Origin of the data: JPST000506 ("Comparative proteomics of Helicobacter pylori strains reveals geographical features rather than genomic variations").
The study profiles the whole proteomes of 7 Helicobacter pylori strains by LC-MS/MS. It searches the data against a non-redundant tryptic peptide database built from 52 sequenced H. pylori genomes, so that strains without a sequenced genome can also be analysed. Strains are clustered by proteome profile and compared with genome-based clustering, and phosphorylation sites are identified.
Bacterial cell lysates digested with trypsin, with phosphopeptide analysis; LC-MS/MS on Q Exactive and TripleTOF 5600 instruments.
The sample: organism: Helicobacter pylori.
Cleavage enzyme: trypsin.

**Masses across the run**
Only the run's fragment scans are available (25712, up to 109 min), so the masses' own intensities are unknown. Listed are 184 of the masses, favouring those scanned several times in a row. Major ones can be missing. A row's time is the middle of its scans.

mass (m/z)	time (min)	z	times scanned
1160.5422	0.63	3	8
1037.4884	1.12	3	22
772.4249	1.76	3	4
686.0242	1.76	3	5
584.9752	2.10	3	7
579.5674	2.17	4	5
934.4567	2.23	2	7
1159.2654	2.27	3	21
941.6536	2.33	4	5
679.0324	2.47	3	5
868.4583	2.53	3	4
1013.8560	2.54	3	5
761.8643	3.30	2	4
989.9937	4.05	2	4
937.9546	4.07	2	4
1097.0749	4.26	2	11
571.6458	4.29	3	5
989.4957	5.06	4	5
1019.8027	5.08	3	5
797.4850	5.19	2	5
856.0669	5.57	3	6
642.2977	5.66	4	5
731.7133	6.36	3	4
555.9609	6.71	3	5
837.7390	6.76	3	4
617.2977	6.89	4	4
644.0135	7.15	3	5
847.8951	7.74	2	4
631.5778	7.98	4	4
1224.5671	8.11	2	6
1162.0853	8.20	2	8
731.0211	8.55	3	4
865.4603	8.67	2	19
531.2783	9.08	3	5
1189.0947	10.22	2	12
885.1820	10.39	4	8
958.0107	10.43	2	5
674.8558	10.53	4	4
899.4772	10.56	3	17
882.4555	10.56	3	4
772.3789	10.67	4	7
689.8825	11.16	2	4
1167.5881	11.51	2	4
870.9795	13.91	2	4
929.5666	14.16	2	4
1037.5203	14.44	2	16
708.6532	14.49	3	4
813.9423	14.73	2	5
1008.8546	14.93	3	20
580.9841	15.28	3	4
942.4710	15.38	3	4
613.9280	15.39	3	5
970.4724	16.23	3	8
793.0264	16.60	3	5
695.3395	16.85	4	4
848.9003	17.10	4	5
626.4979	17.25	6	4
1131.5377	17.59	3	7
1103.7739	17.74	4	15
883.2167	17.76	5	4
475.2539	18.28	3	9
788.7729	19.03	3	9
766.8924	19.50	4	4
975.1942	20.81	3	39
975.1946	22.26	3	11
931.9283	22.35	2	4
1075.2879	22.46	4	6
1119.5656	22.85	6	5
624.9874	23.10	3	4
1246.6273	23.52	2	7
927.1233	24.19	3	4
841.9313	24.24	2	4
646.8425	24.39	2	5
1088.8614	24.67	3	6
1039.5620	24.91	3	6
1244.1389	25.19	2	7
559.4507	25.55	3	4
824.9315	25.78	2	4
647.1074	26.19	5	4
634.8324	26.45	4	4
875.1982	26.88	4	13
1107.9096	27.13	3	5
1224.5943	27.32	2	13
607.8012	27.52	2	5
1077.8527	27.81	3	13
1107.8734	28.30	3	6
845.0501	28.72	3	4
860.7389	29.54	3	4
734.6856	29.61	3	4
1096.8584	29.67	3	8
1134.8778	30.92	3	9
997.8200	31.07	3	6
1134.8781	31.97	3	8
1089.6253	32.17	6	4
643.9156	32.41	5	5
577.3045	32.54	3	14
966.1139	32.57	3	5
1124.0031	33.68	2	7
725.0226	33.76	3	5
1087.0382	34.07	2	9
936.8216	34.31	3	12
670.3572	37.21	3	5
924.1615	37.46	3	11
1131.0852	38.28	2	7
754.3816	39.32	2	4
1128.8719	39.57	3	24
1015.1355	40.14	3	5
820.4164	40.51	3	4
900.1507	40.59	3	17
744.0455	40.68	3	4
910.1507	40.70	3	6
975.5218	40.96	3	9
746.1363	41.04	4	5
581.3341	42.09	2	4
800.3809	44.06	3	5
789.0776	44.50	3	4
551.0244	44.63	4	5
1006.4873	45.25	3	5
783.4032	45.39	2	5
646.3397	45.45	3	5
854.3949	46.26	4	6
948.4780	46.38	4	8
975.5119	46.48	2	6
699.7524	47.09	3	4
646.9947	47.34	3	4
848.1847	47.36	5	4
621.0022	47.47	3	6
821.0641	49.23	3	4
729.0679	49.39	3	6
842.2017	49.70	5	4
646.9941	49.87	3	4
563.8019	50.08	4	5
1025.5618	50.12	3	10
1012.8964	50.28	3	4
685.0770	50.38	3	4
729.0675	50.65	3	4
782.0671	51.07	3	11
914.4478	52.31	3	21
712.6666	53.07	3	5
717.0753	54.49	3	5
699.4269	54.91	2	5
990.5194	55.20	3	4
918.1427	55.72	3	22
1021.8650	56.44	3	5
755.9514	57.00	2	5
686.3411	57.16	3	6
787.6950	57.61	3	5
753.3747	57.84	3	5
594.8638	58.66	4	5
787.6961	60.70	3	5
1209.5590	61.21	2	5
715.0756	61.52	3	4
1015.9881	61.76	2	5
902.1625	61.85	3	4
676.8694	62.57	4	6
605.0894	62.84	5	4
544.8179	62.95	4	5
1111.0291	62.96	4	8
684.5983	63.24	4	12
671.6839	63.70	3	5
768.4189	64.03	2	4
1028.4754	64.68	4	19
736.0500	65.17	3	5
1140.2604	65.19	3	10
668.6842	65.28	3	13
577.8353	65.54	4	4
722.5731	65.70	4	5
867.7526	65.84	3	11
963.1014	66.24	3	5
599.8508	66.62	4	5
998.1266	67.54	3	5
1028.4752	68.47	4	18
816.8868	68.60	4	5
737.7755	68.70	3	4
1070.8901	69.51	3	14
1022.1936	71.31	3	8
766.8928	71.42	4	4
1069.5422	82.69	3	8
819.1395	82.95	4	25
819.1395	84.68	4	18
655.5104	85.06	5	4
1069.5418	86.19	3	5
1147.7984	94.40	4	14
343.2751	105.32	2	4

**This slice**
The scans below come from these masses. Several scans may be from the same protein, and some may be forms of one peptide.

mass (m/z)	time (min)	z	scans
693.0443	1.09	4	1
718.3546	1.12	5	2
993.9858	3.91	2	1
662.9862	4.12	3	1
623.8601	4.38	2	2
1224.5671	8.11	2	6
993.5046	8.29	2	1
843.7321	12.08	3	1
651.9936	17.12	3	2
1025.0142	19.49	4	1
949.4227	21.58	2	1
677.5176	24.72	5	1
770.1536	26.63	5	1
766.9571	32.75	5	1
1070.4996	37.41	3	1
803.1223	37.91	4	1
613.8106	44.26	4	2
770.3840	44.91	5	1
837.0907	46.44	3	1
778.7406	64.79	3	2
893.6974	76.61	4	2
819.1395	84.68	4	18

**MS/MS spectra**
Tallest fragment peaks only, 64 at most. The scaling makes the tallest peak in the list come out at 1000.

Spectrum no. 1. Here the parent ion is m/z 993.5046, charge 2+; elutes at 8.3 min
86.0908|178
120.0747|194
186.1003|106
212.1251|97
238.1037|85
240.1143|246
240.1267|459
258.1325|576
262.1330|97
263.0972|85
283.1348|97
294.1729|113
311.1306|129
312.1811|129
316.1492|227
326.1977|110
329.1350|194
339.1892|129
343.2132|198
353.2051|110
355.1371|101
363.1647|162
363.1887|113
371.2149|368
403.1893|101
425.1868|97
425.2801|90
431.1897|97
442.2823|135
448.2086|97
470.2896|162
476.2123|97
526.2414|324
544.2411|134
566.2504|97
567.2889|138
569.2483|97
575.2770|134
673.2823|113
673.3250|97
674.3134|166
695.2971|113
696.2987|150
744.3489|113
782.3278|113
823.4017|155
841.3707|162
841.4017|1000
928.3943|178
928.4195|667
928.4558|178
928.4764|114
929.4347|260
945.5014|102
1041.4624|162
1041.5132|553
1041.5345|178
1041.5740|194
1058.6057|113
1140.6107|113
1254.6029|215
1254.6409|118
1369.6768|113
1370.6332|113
Peak identities: y2 +DK = 262.13 | y3 +T = 363.19 | y4 +Y = 526.24 | y5 +F = 673.33 | y6 +A = 744.35 | y7 +P = 841.40 | y8 +S = 928.46 | y9 +I = 1041.53 | y10 +V = 1140.61 | y11 +N = 1254.64 | y12 +D = 1369.68 | b4 = 371.21 | b5 +V = 470.29 | b9 = 945.50 | b10 +I = 1058.61 | y7-H2O = 823.40 | b3-H2O = 240.13 | b4-H2O = 353.21 | b9-NH3 = 928.48 | b10-NH3 = 1041.57 | int VFDN = 476.21 | int PAFYTD = 695.30
Plausible peptides:
- GSLLVFDNVISPAFYTDK, probability 99%
From: Sulfatase-like hydrolase/transferase (HG562_07830, A0AAE7P724)

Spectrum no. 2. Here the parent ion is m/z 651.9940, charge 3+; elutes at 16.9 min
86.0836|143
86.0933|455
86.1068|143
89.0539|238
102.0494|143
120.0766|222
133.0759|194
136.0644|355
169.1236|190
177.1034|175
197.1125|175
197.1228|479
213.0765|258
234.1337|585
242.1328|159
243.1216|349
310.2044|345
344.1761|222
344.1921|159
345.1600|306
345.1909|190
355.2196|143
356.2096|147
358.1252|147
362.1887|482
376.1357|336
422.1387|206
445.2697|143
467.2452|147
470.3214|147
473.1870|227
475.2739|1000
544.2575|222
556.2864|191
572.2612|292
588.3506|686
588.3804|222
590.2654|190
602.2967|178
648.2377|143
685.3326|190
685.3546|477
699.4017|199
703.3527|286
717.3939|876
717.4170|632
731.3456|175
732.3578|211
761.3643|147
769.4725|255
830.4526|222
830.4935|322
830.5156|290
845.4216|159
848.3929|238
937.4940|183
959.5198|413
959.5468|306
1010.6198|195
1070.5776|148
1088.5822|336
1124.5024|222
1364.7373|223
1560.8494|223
Peak identities: y4 = 475.27 | y5 +I = 588.38 | y6 +E = 717.42 | y7 +L = 830.49 | y8 +E = 959.55 | y9 +E = 1088.58 | y11 +LY = 1364.74 | y13 +PV = 1560.85 | b5 = 590.27 | b6 +L = 703.35 | b9 +YEE = 1124.50 | y3-H2O = 344.19 | y6-H2O = 699.40 | y9-H2O = 1070.58 | b3-H2O = 376.14 | b4-H2O = 473.19 | b5-H2O = 572.26 | b6-H2O = 685.35 | b7-H2O = 848.39
Plausible peptides:
- ETYPVLYEELEILQSK, probability 95%
From: Lytic transglycosylase domain-containing protein (F7218_07805, A0A7K1P222)

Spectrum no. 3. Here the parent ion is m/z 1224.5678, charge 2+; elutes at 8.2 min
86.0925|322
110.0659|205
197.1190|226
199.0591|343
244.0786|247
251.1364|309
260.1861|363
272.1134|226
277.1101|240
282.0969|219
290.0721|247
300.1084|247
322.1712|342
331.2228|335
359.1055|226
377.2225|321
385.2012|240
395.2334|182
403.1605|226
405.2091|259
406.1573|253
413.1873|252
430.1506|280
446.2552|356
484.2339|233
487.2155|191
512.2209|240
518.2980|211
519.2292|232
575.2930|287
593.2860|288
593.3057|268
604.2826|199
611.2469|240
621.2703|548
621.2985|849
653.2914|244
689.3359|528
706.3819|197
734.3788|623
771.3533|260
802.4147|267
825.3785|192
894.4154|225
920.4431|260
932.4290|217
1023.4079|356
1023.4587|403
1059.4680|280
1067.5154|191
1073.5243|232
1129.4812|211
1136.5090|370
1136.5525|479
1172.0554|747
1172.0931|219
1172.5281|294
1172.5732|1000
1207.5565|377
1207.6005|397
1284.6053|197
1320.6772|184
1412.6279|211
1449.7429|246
Peak identities: y2 +LK = 260.19 | y3 +A = 331.22 | y4 +D = 446.26 | y5 +E = 575.29 | y6 +N = 689.34 | y7 +I = 802.41 | y10 +FEE = 1207.60 | y10++ = 604.28 | y11 +I = 1320.68 | y12 +E = 1449.74 | b10++ = 621.30 | b17++ = 1059.47 | immonium L/I = 86.09
Plausible peptides:
- DMTIAH(+57.02)LC(+57.02)EIFEEINEDALK, probability 25%
- D(+57.02)MTIAHLC(+57.02)EIFEEINEDALK, probability 5%
Localization is not certain.
From: 2-oxoacid:ferredoxin oxidoreductase subunit alpha (RGC53_05220, A0A293SDE7), if the peptide is right

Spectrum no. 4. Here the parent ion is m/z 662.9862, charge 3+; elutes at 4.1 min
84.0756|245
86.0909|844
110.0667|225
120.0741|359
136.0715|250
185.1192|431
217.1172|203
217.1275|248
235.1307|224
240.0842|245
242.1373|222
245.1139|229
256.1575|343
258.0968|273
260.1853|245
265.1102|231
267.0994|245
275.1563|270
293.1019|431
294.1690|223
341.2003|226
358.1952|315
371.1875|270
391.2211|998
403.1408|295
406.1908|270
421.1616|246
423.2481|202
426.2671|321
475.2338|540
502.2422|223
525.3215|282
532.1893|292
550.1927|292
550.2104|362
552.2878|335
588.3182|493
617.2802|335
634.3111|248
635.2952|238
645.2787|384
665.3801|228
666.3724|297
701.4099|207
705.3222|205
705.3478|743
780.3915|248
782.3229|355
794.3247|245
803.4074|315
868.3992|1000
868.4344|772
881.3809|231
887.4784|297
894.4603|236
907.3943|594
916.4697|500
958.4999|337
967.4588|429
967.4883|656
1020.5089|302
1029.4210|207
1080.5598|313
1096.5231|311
Peak identities: y2 +FK = 294.17 | y3 +P = 391.22 | y5 +NE = 634.31 | y6 +A = 705.35 | y7 +Y = 868.43 | y8 +V = 967.49 | y9 +I = 1080.56 | b2 +EQ = 258.10 | b3 +Y = 421.16 | b4 +E = 550.21 | b7 +IPF = 907.39 | b8 +I = 1020.51 | y4-H2O = 502.24 | y5-NH3 = 617.28 | y8-H2O++ = 475.23 | b3-H2O = 403.14 | b4-H2O = 532.19 | b5-H2O = 645.28 | int YEI = 406.19 | immonium Y = 136.07
Plausible peptides:
- EQYEIPFIVYANEPFK, probability 99%
From: Phosphoethanolamine transferase EptA (eptA, O24867)

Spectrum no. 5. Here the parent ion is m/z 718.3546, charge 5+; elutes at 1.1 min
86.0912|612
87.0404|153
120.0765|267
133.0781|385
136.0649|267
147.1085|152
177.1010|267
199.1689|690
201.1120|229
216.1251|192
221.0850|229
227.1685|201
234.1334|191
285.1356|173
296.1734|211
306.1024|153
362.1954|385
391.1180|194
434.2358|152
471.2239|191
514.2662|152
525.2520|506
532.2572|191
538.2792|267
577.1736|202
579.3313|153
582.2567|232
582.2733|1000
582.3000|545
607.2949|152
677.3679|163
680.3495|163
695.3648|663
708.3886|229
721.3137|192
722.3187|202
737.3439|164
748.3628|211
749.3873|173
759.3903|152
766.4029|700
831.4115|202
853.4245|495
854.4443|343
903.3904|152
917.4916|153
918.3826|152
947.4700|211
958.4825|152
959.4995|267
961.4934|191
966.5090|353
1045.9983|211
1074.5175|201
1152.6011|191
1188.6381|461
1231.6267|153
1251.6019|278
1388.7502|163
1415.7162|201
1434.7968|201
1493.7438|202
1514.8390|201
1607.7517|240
Peak identities: y1 +K = 147.11 | y2 +S = 234.13 | y4 +GA = 362.20 | y5 +Y = 525.25 | y6 +G = 582.30 | y7 +L = 695.36 | y8 +A = 766.40 | y9 +S = 853.42 | y10 +L = 966.51 | y12 +AD = 1152.60 | b2 +II = 227.17 | y2-H2O = 216.13 | y7-H2O = 677.37 | y8-H2O = 748.36 | y8-NH3 = 749.39 | y11-H2O++ = 532.26 | b5-H2O = 514.27 | b7-H2O = 708.39 | a2 = 199.17 | int SMS = 306.10 | int M(+15.99)EN = 391.12
Plausible peptides:
- IISMSPPSSGGTHLIQILNVM(+15.99)ENADLSALGYGASK, probability 85%
From: Glutathione hydrolase proenzyme (ggt, A0AAE7PBS4)

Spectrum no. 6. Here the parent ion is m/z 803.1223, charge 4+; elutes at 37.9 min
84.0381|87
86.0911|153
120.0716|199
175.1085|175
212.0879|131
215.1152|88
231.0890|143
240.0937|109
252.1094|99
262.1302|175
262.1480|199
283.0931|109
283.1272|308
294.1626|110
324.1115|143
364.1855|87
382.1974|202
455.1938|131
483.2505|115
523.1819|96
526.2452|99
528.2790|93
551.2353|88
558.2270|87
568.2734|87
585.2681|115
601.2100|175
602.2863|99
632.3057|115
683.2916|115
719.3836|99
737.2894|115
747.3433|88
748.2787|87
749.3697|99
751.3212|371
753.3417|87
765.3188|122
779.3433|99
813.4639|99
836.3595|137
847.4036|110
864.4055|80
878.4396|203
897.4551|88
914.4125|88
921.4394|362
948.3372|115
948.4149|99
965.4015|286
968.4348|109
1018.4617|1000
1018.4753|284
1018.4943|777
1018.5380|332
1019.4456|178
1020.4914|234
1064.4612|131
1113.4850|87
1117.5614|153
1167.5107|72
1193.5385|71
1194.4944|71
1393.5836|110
Peak identities: y6 = 751.32 | y7 +I = 864.41 | y8 +G = 921.44 | y9 +P = 1018.49 | y10 +V = 1117.56 | b4 = 455.19 | b6 +YF = 765.32 | b7 +A = 836.36 | b8 +E = 965.40 | b9 +V = 1064.46 | b10 +E = 1193.54 | y7-NH3 = 847.40 | b3-NH3 = 324.11 | b5-NH3 = 601.21 | b6-NH3 = 748.28
Plausible peptides:
- NPENYFAEVEQAAFTPANVVPGIGYSPD(+57.02)R, probability 35%
From: a variant or close relative of Catalase (katA, P77872), if the peptide is right

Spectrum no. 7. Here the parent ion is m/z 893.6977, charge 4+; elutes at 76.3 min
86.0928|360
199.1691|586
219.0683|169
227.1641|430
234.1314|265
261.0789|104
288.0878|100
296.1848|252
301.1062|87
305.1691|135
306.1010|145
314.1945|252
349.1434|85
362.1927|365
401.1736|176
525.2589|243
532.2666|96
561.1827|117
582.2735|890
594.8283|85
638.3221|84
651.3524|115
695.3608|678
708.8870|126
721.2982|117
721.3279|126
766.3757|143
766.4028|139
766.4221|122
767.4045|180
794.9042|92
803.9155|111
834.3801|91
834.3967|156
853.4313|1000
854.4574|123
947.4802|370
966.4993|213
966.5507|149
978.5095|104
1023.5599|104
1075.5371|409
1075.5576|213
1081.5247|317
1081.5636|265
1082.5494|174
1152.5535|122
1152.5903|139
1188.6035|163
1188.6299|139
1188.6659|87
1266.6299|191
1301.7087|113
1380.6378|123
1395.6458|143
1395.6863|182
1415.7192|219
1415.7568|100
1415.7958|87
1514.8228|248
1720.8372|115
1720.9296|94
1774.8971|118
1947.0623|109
Relative to scan 5, the neutral mass is about 15.97 Da lighter. The peaks in common include that scan's y4, y5, y7, y8, y9 and y12.
Peak identities: y4 = 362.19 | y5 +Y = 525.26 | y6 +G = 582.27 | y7 +L = 695.36 | y8 +A = 766.40 | y9 +S = 853.43 | y10 +L = 966.55 | y11 +D = 1081.56 | y12 +A = 1152.59 | y13 +N = 1266.63 | y14 +E = 1395.69 | b5 = 532.27 | b16++ = 803.92 | b19 +ILN = 1947.06 | b20++ +V = 1023.56 | y34-H2O++ = 1720.84 | b16-H2O++ = 794.90 | y11 isotope = 1082.55
Plausible peptides:
- IISMSPPSSGGTHLIQILNVMENADLSALGYGASK, probability 90%
From: Glutathione hydrolase proenzyme (ggt, A0AAE7PBS4)

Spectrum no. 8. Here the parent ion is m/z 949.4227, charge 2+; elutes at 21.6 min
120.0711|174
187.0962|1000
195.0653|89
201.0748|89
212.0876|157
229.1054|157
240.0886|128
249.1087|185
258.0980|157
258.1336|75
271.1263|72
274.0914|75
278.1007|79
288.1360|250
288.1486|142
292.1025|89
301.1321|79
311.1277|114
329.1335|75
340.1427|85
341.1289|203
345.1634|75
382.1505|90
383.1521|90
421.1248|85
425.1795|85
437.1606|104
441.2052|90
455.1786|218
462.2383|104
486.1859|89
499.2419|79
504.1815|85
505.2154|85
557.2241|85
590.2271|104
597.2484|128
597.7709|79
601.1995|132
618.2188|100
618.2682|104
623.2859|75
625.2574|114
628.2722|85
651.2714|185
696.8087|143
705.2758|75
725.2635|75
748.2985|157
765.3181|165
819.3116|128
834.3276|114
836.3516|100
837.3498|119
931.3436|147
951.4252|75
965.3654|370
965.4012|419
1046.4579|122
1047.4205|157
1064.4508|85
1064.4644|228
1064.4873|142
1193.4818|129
Peak identities: y3 +TPA = 288.15 | b4 = 455.18 | b5 +Y = 618.27 | b6 +F = 765.32 | b7 +A = 836.35 | b8 +E = 965.40 | b9 +V = 1064.46 | b10 +E = 1193.48 | b4-H2O = 437.16 | b5-NH3 = 601.20 | b6-NH3 = 748.30 | b7-NH3 = 819.31 | b9-H2O = 1046.46 | b9-NH3 = 1047.42 | int NYF = 425.18 | int PENYF = 651.27
Plausible peptides:
- NPENYFAEVEQAAFTPA, probability 99%
From: a variant or close relative of Catalase (katA, P77872)

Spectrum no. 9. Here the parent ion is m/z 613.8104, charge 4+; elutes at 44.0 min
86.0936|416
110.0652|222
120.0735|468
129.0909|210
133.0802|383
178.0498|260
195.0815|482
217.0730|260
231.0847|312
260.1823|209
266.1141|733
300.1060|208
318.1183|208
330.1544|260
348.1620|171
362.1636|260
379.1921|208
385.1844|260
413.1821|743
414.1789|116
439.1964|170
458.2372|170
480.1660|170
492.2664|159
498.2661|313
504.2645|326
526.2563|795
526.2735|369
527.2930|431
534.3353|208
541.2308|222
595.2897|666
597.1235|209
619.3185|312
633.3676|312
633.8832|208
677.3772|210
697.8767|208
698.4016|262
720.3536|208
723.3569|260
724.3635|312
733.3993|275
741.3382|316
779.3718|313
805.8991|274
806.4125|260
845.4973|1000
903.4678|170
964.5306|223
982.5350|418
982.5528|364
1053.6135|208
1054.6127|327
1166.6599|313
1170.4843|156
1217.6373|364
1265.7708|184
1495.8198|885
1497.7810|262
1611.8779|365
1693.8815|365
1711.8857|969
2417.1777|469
Peak identities: y5 = 619.32 | y7 +LL = 845.50 | y8 +H = 982.55 | y9 +A = 1053.61 | y9++ = 527.29 | y10 +I = 1166.66 | y11 +V = 1265.77 | y11++ = 633.37 | y12++ +E = 697.88 | y13 +T = 1495.82 | y14++ +D = 805.90 | y15 +T = 1711.89 | b2 +GH = 195.08 | b3 +A = 266.11 | b4 +F = 413.18 | b5 +L = 526.27 | b7 +SQ = 741.34 | y8-H2O = 964.53 | y15-H2O = 1693.88 | b6-H2O = 595.29 | b7-H2O = 723.36 | b7-NH3 = 724.36 | b7-H2O++ = 362.16 | b11-NH3 = 1170.48 | immonium L/I = 86.09 | b4 isotope = 414.18 | y14++ isotope = 806.41
Plausible peptides:
- GHAFLSQTDTEVIAHLLEETLK, probability 99%
From: Glutamine--fructose-6-phosphate aminotransferase [isomerizing] (glmS, O26060)

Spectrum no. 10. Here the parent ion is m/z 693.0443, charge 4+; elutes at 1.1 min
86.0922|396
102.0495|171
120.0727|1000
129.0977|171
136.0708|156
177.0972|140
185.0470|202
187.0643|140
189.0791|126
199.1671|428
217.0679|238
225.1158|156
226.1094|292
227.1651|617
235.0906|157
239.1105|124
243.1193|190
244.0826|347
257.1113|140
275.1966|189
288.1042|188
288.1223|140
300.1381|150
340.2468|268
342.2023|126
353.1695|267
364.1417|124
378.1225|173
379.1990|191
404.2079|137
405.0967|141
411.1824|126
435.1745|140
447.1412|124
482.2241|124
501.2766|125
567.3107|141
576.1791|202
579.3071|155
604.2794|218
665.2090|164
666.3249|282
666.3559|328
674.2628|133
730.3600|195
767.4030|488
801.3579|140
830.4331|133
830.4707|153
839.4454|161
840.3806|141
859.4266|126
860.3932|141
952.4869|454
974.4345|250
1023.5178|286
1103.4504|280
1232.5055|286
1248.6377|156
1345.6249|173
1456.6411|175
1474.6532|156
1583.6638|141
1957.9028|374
Peak identities: y2 +KK = 275.20 | y4 +YE = 567.31 | y5 +Y = 730.36 | y6 +E = 859.43 | y7 +D = 974.43 | y8 +E = 1103.45 | y9 +E = 1232.51 | y10 +L = 1345.62 | y12++ +QQ = 801.36 | y16 = 1957.90 | b3 +DDF = 378.12 | b6 +SEA = 665.21 | y1-H2O = 129.10 | y11-NH3 = 1456.64 | y12-H2O = 1583.66 | b4-H2O = 447.14 | b5-H2O = 576.18
Plausible peptides:
- DDFSEAFGGELQQLEEDEYYEKK, probability 90%
From: DUF342 domain-containing protein (HPATCC43504_01073, A0AAD1DD25)
Further peaks fit a co-eluting peptide: ILLIDFDPQANATSSLGFR, 3+, precursor 693.36. Ions: y3 = 379.20 | y6 = 666.36 | y7 = 767.40 | y10 = 1023.52

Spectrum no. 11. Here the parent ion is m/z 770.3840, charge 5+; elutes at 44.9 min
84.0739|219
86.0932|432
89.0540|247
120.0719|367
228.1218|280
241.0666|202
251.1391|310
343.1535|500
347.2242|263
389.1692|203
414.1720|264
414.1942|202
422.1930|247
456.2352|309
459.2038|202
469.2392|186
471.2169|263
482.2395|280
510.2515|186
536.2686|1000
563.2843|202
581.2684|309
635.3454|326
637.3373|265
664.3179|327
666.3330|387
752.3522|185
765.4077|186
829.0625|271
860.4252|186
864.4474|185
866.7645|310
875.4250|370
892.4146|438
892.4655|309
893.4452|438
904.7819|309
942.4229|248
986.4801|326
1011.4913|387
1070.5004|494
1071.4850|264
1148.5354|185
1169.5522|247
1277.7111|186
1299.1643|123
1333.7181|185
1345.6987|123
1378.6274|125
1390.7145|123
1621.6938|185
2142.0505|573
Peak identities: y3 +SLK = 347.22 | y5 +SE = 563.28 | y10 = 1070.50 | y11+++ +H(+57.02) = 422.19 | y20 = 2142.05 | y20++ = 1071.49 | y21+++ +L = 752.35 | y24++ +IND = 1299.16 | b2 +IH = 251.14 | b5 +DLG = 536.27 | b6 +V = 635.35 | b8 +QE = 892.47 | y17-NH3++ = 942.42 | b8-NH3 = 875.43 | a1 = 86.09 | a8 = 864.45 | int IND = 343.15 | int GVQE = 414.19 | int IIND = 456.24
Plausible peptides:
- IHDLGVQEFVIINDLALGHDASIIH(+57.02)SFSADSESLK, probability 15%
- IHDLGVQEFVIINDLALGH(+57.02)DASIIHSFSADSESLK, probability 15%
Localization is not certain.
From: a variant or close relative of Bifunctional DNA-directed RNA polymerase subunit beta-beta' (rpoBC, O25806), if the peptide is right

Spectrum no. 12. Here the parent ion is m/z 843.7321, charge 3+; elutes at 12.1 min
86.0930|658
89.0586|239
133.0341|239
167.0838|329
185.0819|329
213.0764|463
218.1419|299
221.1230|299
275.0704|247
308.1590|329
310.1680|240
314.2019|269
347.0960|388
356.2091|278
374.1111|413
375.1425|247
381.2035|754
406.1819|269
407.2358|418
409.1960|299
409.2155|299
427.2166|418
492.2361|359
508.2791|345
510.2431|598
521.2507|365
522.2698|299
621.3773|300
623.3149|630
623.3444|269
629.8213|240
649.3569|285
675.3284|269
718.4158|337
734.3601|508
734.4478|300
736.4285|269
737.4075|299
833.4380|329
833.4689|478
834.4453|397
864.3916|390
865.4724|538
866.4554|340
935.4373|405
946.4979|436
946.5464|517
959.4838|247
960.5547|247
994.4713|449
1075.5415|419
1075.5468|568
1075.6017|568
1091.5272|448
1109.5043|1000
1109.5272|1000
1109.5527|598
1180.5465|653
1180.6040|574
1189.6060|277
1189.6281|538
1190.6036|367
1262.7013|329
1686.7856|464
Peak identities: y2 +AK = 218.14 | y3 +Y = 381.20 | y4 +E = 510.24 | y5 +L = 623.34 | y6 +L = 736.43 | y7 +E = 865.47 | y8 +E = 994.47 | y9 +D = 1109.53 | y10 +A = 1180.55 | b4 = 427.22 | b6 +IH(+57.02) = 734.36 | b7 +V = 833.44 | b8 +L = 946.55 | b9 +E = 1075.60 | b10 +N = 1189.63 | b11++ +C(+57.02) = 675.33 | y4-H2O = 492.24 | y6-H2O = 718.42 | y9-H2O = 1091.53 | b3-H2O = 308.16 | b4-H2O = 409.22 | b5-H2O = 522.27 | int C(+57.02)AD = 347.10 | int DEE = 374.11 | int IH(+57.02)V = 407.24 | int TIH(+57.02)V = 508.28 | immonium L/I = 86.09
Plausible peptides:
- DPLTIH(+57.02)VLENC(+57.02)ADEELLEYAK, probability 75%
From: a variant or close relative of Bifunctional DNA-directed RNA polymerase subunit beta-beta' (rpoBC, O25806), if the peptide is right

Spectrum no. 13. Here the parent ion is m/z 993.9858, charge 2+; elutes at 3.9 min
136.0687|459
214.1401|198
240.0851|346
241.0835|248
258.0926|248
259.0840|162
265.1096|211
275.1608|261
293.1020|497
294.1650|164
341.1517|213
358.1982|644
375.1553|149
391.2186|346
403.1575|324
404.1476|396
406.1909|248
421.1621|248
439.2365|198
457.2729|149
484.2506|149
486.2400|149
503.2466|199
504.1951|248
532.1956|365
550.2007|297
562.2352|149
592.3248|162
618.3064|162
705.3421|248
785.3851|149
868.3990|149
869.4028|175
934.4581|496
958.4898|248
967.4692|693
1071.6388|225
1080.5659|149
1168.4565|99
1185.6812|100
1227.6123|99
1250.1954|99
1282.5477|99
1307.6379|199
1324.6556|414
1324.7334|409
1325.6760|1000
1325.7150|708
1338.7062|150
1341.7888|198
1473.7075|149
The same neutral mass as scan 4, at another charge and at about the same time. The peaks in common include that scan's b3, b4, y3, y6, y8 and y9.
Peak identities: y3 +PFK = 391.22 | y6 +ANE = 705.34 | y7 +Y = 868.40 | y8 +V = 967.47 | y9 +I = 1080.57 | y10 +F = 1227.61 | y11 +P = 1324.66 | b3 +EQY = 421.16 | b4 +E = 550.20 | y4-NH3 = 503.25 | y11-NH3 = 1307.64 | b3-H2O = 403.16 | b4-H2O = 532.20 | int IPF = 358.20 | int YEI = 406.19 | int PFIV = 457.27
Plausible peptides:
- EQYEIPFIVYANEPFK, probability 99%
From: Phosphoethanolamine transferase EptA (eptA, O24867)

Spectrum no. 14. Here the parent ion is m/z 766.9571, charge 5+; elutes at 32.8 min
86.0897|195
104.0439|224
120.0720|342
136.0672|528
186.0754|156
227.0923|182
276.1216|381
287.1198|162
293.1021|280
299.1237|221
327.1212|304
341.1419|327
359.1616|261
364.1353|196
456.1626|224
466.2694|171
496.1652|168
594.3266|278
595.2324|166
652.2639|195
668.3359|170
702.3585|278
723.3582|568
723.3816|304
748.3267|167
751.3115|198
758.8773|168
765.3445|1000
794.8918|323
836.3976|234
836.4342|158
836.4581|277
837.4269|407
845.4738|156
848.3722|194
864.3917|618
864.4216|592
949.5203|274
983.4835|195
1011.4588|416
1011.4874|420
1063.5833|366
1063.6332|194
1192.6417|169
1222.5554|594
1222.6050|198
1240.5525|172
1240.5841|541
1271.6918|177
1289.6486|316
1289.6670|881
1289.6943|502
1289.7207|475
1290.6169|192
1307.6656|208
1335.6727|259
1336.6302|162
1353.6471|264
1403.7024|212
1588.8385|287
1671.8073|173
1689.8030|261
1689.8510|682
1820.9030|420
Peak identities: y3 +YRK = 466.27 | y4 +Q = 594.33 | y5 +E = 723.38 | y6 +I = 836.46 | y7 +L = 949.52 | y8 +N = 1063.58 | y9 +E = 1192.64 | y10 +P = 1289.69 | y11 +N = 1403.70 | y11++ = 702.36 | y13 +GQ = 1588.84 | y13++ = 794.89 | y14 +T = 1689.85 | y15 +M = 1820.90 | b7 = 765.34 | b8 +V = 864.42 | b9 +F = 1011.49 | b11 +QT = 1240.58 | b12 +L = 1353.65 | b13++ +Y = 758.88 | y10-H2O = 1271.69 | y14-H2O = 1671.81 | y14-H2O++ = 836.43 | b7-NH3 = 748.33 | b11-H2O = 1222.61 | b12-H2O = 1335.67 | b12-NH3 = 1336.63 | b12-H2O++ = 668.34 | a9 = 983.48 | int NPE = 341.14 | int MMT = 364.14
Plausible peptides:
- IGVHDNEVFQTLYYEAMMTGQNPENLIEQYRK, probability 99%
From: Trigger factor (tig, P56420)

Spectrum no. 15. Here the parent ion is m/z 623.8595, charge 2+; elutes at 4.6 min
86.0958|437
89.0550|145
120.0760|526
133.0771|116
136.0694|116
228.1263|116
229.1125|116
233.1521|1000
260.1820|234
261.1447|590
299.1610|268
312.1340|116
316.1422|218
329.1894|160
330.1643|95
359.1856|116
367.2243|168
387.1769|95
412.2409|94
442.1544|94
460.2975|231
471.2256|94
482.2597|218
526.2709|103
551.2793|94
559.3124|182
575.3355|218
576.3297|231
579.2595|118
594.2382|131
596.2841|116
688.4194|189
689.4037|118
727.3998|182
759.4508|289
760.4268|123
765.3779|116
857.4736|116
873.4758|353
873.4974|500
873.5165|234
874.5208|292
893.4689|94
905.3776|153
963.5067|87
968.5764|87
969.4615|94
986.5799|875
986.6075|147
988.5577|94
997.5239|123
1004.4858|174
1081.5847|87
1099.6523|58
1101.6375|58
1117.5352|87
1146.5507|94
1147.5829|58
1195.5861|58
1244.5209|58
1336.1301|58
Peak identities: y4 = 460.30 | y5 +D = 575.34 | y6 +L = 688.42 | y7 +A = 759.45 | y8 +N = 873.50 | y9 +I = 986.58 | y10 +I = 1099.65 | b5 = 559.31 | y9-H2O = 968.58 | a1 = 120.08 | int LDS = 316.14 | int ALDS = 387.18 | immonium L/I = 86.10
Plausible peptides:
- FIINALDSLLK, probability 99%
From: site-specific DNA-methyltransferase (adenine-specific) (DD776_07450, A0A496J5T8)

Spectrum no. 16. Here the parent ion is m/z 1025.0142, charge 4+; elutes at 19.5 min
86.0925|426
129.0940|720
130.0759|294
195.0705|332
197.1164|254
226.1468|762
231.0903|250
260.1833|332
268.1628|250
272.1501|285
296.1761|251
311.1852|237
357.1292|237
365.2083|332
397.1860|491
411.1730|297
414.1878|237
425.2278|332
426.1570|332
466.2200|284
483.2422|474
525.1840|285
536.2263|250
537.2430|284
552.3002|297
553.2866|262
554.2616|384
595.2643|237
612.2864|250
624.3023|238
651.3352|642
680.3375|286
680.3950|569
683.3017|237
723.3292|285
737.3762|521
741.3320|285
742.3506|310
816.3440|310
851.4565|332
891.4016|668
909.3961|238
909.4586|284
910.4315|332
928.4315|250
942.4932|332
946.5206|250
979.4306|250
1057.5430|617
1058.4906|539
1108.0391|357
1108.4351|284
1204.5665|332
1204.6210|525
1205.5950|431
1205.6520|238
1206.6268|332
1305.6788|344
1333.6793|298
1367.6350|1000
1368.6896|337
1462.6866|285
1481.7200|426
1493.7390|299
Peak identities: y4 = 552.30 | y5 +K = 680.40 | y7 +FD = 942.49 | y8 +D = 1057.54 | y9 +F = 1204.57 | y10 +Y = 1367.64 | b5 = 612.29 | b6 +E = 741.33 | b8 +PA = 909.46 | b10++ +PV = 553.29 | b11 +V = 1204.62 | b12 +E = 1333.68 | b13 +E = 1462.69 | b4-H2O = 466.22 | b5-NH3 = 595.26 | b6-H2O = 723.33 | b7-NH3++ = 411.17 | b8-H2O = 891.40 | b21-NH3++ = 1108.04 | a2 = 231.09 | a12 = 1305.68 | int APV = 268.16 | int DKYE = 536.23 | int FDKY = 554.26 | int PKQEPA = 651.34
Plausible peptides:
- EEPKQEPAPVVEEKPAVESGTIIASIYFDFDKYEIK isolated at M+1, probability 55%
- EEPKQEPAPVVEEKPAIESGTIIASVYFDFDKYEIK isolated at M+1, probability 30%
The evidence is split between these peptides.
From: Outer membrane protein Omp18 (HK440_06255, A0A2T6R3Y4), if the peptide is right

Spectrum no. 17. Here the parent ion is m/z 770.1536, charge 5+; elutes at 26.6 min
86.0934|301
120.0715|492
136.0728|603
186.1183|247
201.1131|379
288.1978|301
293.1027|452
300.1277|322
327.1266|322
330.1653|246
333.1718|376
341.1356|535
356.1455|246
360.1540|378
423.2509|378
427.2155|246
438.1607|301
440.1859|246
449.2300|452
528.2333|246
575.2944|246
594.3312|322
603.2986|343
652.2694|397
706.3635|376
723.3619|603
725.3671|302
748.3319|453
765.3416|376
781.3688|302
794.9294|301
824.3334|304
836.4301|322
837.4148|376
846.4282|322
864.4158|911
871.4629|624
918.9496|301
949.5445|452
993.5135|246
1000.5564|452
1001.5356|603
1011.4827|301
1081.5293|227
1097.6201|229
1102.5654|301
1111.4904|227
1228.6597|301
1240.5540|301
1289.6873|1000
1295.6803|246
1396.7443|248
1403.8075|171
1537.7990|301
Relative to scan 14, the neutral mass is about 15.98 Da heavier. Recurring here: scan 14's b7, b8, b9, y4 and y10.
Peak identities: y4 = 594.33 | y5 +E = 723.36 | y6 +I = 836.43 | y7 +L = 949.54 | y10 +PEN = 1289.69 | y13++ +GQN = 794.93 | y15++ +M(+15.99)T = 918.95 | b7 = 765.34 | b8 +V = 864.42 | b9 +F = 1011.48 | b11 +QT = 1240.55 | y3-NH3 = 449.23 | y5-NH3 = 706.36 | b7-NH3 = 748.33 | b8-H2O = 846.43 | b9-H2O = 993.51 | a1 = 86.09 | int GQN = 300.13 | immonium Y = 136.07
Plausible peptides:
- IGVHDNEVFQTLYYEAMM(+15.99)TGQNPENLIEQYRK, probability 75%
- IGVHDNEVFQTLYYEAM(+15.99)MTGQNPENLIEQYRK, probability 15%
Localization is not certain.
From: Trigger factor (tig, P56420)

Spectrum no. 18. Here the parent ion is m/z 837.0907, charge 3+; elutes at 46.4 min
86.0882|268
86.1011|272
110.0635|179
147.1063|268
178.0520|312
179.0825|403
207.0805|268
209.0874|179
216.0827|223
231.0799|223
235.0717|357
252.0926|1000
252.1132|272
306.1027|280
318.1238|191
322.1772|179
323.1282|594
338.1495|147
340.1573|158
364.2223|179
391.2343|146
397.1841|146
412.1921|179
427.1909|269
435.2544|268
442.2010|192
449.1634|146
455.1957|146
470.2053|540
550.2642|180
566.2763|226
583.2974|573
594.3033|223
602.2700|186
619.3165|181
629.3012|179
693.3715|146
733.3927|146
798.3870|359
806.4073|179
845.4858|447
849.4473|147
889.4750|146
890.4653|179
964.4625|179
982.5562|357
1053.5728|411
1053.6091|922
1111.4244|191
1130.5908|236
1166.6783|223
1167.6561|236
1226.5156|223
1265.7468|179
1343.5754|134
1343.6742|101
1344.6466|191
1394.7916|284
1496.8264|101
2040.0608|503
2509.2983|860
Peak identities: y5 = 619.32 | y7 +LL = 845.49 | y8 +H = 982.56 | y9 +A = 1053.61 | y10 +I = 1166.68 | y11 +V = 1265.75 | y12 +E = 1394.79 | y18 = 2040.06 | b2 +(+57.02)-GH = 252.11 | b4 +AF = 470.21 | b5 +L = 583.30 | b7 +SQ = 798.39 | b12 = 1343.58 | b16++ = 889.48 | b11-H2O = 1226.52 | prec = 2509.30 | int TDT = 318.12
Plausible peptides:
- (+57.02)-GHAFLSQTDTEVIAHLLEETLK, probability 50%
- GH(+57.02)AFLSQTDTEVIAHLLEETLK, probability 25%
Localization is not certain.
From: Glutamine--fructose-6-phosphate aminotransferase [isomerizing] (glmS, O26060), if the peptide is right

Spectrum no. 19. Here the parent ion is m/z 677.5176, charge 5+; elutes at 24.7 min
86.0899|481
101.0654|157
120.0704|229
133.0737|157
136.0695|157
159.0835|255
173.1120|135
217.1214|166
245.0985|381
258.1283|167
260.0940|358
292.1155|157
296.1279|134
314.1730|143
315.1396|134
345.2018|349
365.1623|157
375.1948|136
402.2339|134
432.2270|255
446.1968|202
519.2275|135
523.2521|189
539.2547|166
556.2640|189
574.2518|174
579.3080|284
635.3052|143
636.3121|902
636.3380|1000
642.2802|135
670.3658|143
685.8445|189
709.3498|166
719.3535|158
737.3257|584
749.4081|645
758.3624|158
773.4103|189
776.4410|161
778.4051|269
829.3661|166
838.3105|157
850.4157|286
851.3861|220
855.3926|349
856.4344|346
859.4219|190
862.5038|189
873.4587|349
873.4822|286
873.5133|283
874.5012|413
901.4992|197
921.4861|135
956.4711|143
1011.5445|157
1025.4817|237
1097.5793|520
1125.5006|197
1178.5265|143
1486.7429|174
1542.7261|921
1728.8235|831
Peak identities: y3++ +IGR = 173.11 | y4 +G = 402.23 | y7 +FVQ = 776.44 | y8 +P = 873.48 | y10 +SH = 1097.58 | y12++ +C(+57.02)I = 685.84 | y15 +WGD = 1728.82 | y16++ +I = 921.49 | b4 = 446.20 | b5 +Q = 574.25 | b6 +Y = 737.33 | b7 +L = 850.42 | b13 = 1542.73 | y8-NH3 = 856.43 | y17-NH3++ = 956.47 | b5-H2O = 556.26 | b9-NH3 = 1125.50 | int FVQ = 375.19 | int FVQG = 432.23
Plausible peptides:
- MQVSQYLYENAQSIWGDC(+57.02)ISHPFVQGIGR, probability 85%
- MQVSQYLYQNAQSIWGDC(+57.02)ISHPFVQGIGR isolated at M+1, probability 5%
The evidence is split between these peptides.
From: a variant or close relative of Thiaminase II (tenA, A0AAE7APS5)

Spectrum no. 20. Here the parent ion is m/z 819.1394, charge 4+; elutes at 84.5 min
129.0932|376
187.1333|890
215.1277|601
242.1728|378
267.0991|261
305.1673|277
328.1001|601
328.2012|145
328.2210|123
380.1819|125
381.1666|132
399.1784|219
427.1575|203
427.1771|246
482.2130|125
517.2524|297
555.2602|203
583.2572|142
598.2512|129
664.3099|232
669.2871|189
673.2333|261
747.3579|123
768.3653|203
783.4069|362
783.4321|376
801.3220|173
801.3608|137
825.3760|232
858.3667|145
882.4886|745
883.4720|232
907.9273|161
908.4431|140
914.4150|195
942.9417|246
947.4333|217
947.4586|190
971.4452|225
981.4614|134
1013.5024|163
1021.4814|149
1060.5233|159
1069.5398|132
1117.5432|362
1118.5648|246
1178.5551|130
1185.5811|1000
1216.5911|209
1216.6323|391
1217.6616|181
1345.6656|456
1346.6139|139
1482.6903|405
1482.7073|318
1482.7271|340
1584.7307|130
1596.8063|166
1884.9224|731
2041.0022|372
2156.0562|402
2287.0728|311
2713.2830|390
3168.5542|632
Peak identities: no assignments
Plausible peptides: unidentified

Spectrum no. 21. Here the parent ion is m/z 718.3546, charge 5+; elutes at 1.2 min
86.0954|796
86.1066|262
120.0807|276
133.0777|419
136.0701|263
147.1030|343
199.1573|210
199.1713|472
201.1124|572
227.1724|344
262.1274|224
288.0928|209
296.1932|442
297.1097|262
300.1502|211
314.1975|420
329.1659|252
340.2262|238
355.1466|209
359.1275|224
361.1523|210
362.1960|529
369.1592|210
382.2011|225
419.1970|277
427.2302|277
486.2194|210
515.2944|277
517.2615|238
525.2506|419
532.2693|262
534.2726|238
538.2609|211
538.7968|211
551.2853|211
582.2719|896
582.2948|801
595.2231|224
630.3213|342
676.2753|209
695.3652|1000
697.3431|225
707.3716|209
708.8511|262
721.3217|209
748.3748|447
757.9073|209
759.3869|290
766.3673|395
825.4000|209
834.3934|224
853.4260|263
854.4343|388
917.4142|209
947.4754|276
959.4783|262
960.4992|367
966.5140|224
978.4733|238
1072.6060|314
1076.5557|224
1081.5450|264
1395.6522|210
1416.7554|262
Same precursor as scan 5 and at about the same time. Shared peaks include that scan's b2, y4, y5, y6, y7, y9 and y10.
Peak identities: y4 = 362.20 | y5 +Y = 525.25 | y6 +G = 582.29 | y7 +L = 695.37 | y9 +SA = 853.43 | y9++ = 427.23 | y10 +L = 966.51 | y11 +D = 1081.55 | y14 +ENA = 1395.65 | b2 +II = 227.17 | b3 +S = 314.20 | b5 +MS = 532.27 | y8-H2O = 748.37 | b3-H2O = 296.19 | a2 = 199.17 | int ADL = 300.15 | int NVM(+15.99) = 361.15 | immonium L/I = 86.10
Plausible peptides:
- IISMSPPSSGGTHLIQILNVM(+15.99)ENADLSALGYGASK, probability 85%
From: Glutathione hydrolase proenzyme (ggt, A0AAE7PBS4)

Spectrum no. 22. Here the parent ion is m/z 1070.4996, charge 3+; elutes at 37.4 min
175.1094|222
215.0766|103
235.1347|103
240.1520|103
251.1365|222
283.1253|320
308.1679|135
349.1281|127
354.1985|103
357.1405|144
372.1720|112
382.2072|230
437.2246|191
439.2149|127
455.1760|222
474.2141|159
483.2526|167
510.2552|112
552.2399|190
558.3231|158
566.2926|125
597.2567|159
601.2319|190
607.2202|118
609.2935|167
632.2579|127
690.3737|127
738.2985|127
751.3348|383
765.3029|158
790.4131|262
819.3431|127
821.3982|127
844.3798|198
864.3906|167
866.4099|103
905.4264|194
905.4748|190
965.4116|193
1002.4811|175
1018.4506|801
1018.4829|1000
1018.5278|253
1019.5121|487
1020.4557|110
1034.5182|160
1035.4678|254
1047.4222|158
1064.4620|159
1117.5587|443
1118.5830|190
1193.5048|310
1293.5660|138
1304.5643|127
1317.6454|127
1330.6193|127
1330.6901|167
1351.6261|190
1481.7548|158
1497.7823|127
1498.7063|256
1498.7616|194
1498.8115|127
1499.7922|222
Peak identities: y6 = 751.33 | y7 +I = 864.39 | y9 +PG = 1018.48 | y10 +V = 1117.56 | y12 +NV = 1330.69 | y14 +PA = 1498.76 | b4 = 455.18 | b6 +YF = 765.30 | b8 +AE = 965.41 | b9 +V = 1064.46 | b10 +E = 1193.50 | y14-NH3 = 1481.75 | b5-NH3 = 601.23 | b7-NH3 = 819.34 | b9-NH3 = 1047.42 | b11-NH3 = 1304.56 | int SPD(+57.02) = 357.14 | int PANV = 382.21
Plausible peptides:
- NPENYFAEVEQAAFTPANVVPGIGYSPD(+57.02)R, probability 30%
From: a variant or close relative of Catalase (katA, P77872), if the peptide is right

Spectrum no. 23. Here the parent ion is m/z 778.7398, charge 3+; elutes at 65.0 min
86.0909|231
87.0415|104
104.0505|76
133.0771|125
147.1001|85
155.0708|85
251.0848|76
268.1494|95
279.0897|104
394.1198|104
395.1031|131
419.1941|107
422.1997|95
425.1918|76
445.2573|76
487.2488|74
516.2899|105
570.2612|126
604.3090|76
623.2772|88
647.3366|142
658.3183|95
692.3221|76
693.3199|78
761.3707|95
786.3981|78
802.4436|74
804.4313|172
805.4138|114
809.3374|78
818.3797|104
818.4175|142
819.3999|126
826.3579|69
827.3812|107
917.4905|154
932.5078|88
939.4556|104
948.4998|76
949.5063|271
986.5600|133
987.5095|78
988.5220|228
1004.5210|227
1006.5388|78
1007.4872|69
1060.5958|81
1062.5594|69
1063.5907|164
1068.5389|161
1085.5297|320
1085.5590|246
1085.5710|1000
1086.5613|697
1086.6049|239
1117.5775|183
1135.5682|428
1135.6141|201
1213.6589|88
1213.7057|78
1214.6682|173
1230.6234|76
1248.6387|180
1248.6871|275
Peak identities: y4 = 445.26 | y6 +MA = 647.34 | y7 +N = 761.37 | y8 +G = 818.42 | y10 +GL = 988.52 | y11 +P = 1085.57 | b6 = 604.31 | b8 +SL = 804.43 | b9 +I = 917.49 | b10 +S = 1004.52 | b11 +M = 1135.57 | b12 +I = 1248.69 | y11-NH3 = 1068.54 | b8-H2O = 786.40 | b10-H2O = 986.56 | b10-NH3 = 987.51 | b11-H2O = 1117.58 | b12-H2O = 1230.62 | b22-NH3++ = 1085.56 | int MSSL = 419.19 | int PGLGNM = 570.26 | immonium M = 104.05 | y11 isotope = 1086.56
Plausible peptides:
- KLGSMSSLISMIPGLGNMANALK isolated at M+1, probability 90%
From: a variant or close relative of Signal recognition particle protein (ffh, Q9ZK62)

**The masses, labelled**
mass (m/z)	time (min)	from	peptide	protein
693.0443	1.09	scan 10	DDFSEAFGGELQQLEEDEYYEKK	DUF342 domain-containing protein (A0AAD1DD25)
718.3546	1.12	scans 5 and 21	IISMSPPSSGGTHLIQILNVM(+15.99)ENADLSALGYGASK	ggt
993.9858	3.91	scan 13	EQYEIPFIVYANEPFK	eptA
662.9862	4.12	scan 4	EQYEIPFIVYANEPFK	eptA
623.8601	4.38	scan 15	FIINALDSLLK	site-specific DNA-methyltransferase (adenine-specific) (A0A496J5T8)
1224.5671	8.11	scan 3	DMTIAH(+57.02)LC(+57.02)EIFEEINEDALK (only a guess)	2-oxoacid:ferredoxin oxidoreductase subunit alpha (A0A293SDE7), if the peptide is right
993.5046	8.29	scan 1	GSLLVFDNVISPAFYTDK	Sulfatase-like hydrolase/transferase (A0AAE7P724)
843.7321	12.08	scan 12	DPLTIH(+57.02)VLENC(+57.02)ADEELLEYAK (uncertain)	a variant or close relative of rpoBC, if the peptide is right
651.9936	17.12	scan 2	ETYPVLYEELEILQSK	Lytic transglycosylase domain-containing protein (A0A7K1P222)
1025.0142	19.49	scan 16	EEPKQEPAPVVEEKPAVESGTIIASIYFDFDKYEIK isolated at M+1 (uncertain)	Outer membrane protein Omp18 (A0A2T6R3Y4), if the peptide is right
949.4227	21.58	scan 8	NPENYFAEVEQAAFTPA	a variant or close relative of katA
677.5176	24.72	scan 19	MQVSQYLYENAQSIWGDC(+57.02)ISHPFVQGIGR	a variant or close relative of tenA
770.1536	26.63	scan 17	IGVHDNEVFQTLYYEAMM(+15.99)TGQNPENLIEQYRK (site uncertain)	tig
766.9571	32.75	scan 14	IGVHDNEVFQTLYYEAMMTGQNPENLIEQYRK	tig
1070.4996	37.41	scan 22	NPENYFAEVEQAAFTPANVVPGIGYSPD(+57.02)R (only a guess)	a variant or close relative of katA, if the peptide is right
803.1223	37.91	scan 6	NPENYFAEVEQAAFTPANVVPGIGYSPD(+57.02)R (only a guess)	a variant or close relative of katA, if the peptide is right
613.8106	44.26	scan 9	GHAFLSQTDTEVIAHLLEETLK	glmS
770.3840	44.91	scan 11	IHDLGVQEFVIINDLALGHDASIIH(+57.02)SFSADSESLK (only a guess)	a variant or close relative of rpoBC, if the peptide is right
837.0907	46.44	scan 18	(+57.02)-GHAFLSQTDTEVIAHLLEETLK (only a guess)	glmS, if the peptide is right
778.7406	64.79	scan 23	KLGSMSSLISMIPGLGNMANALK isolated at M+1	a variant or close relative of ffh
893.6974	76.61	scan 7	IISMSPPSSGGTHLIQILNVMENADLSALGYGASK	ggt
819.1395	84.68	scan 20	not assigned	-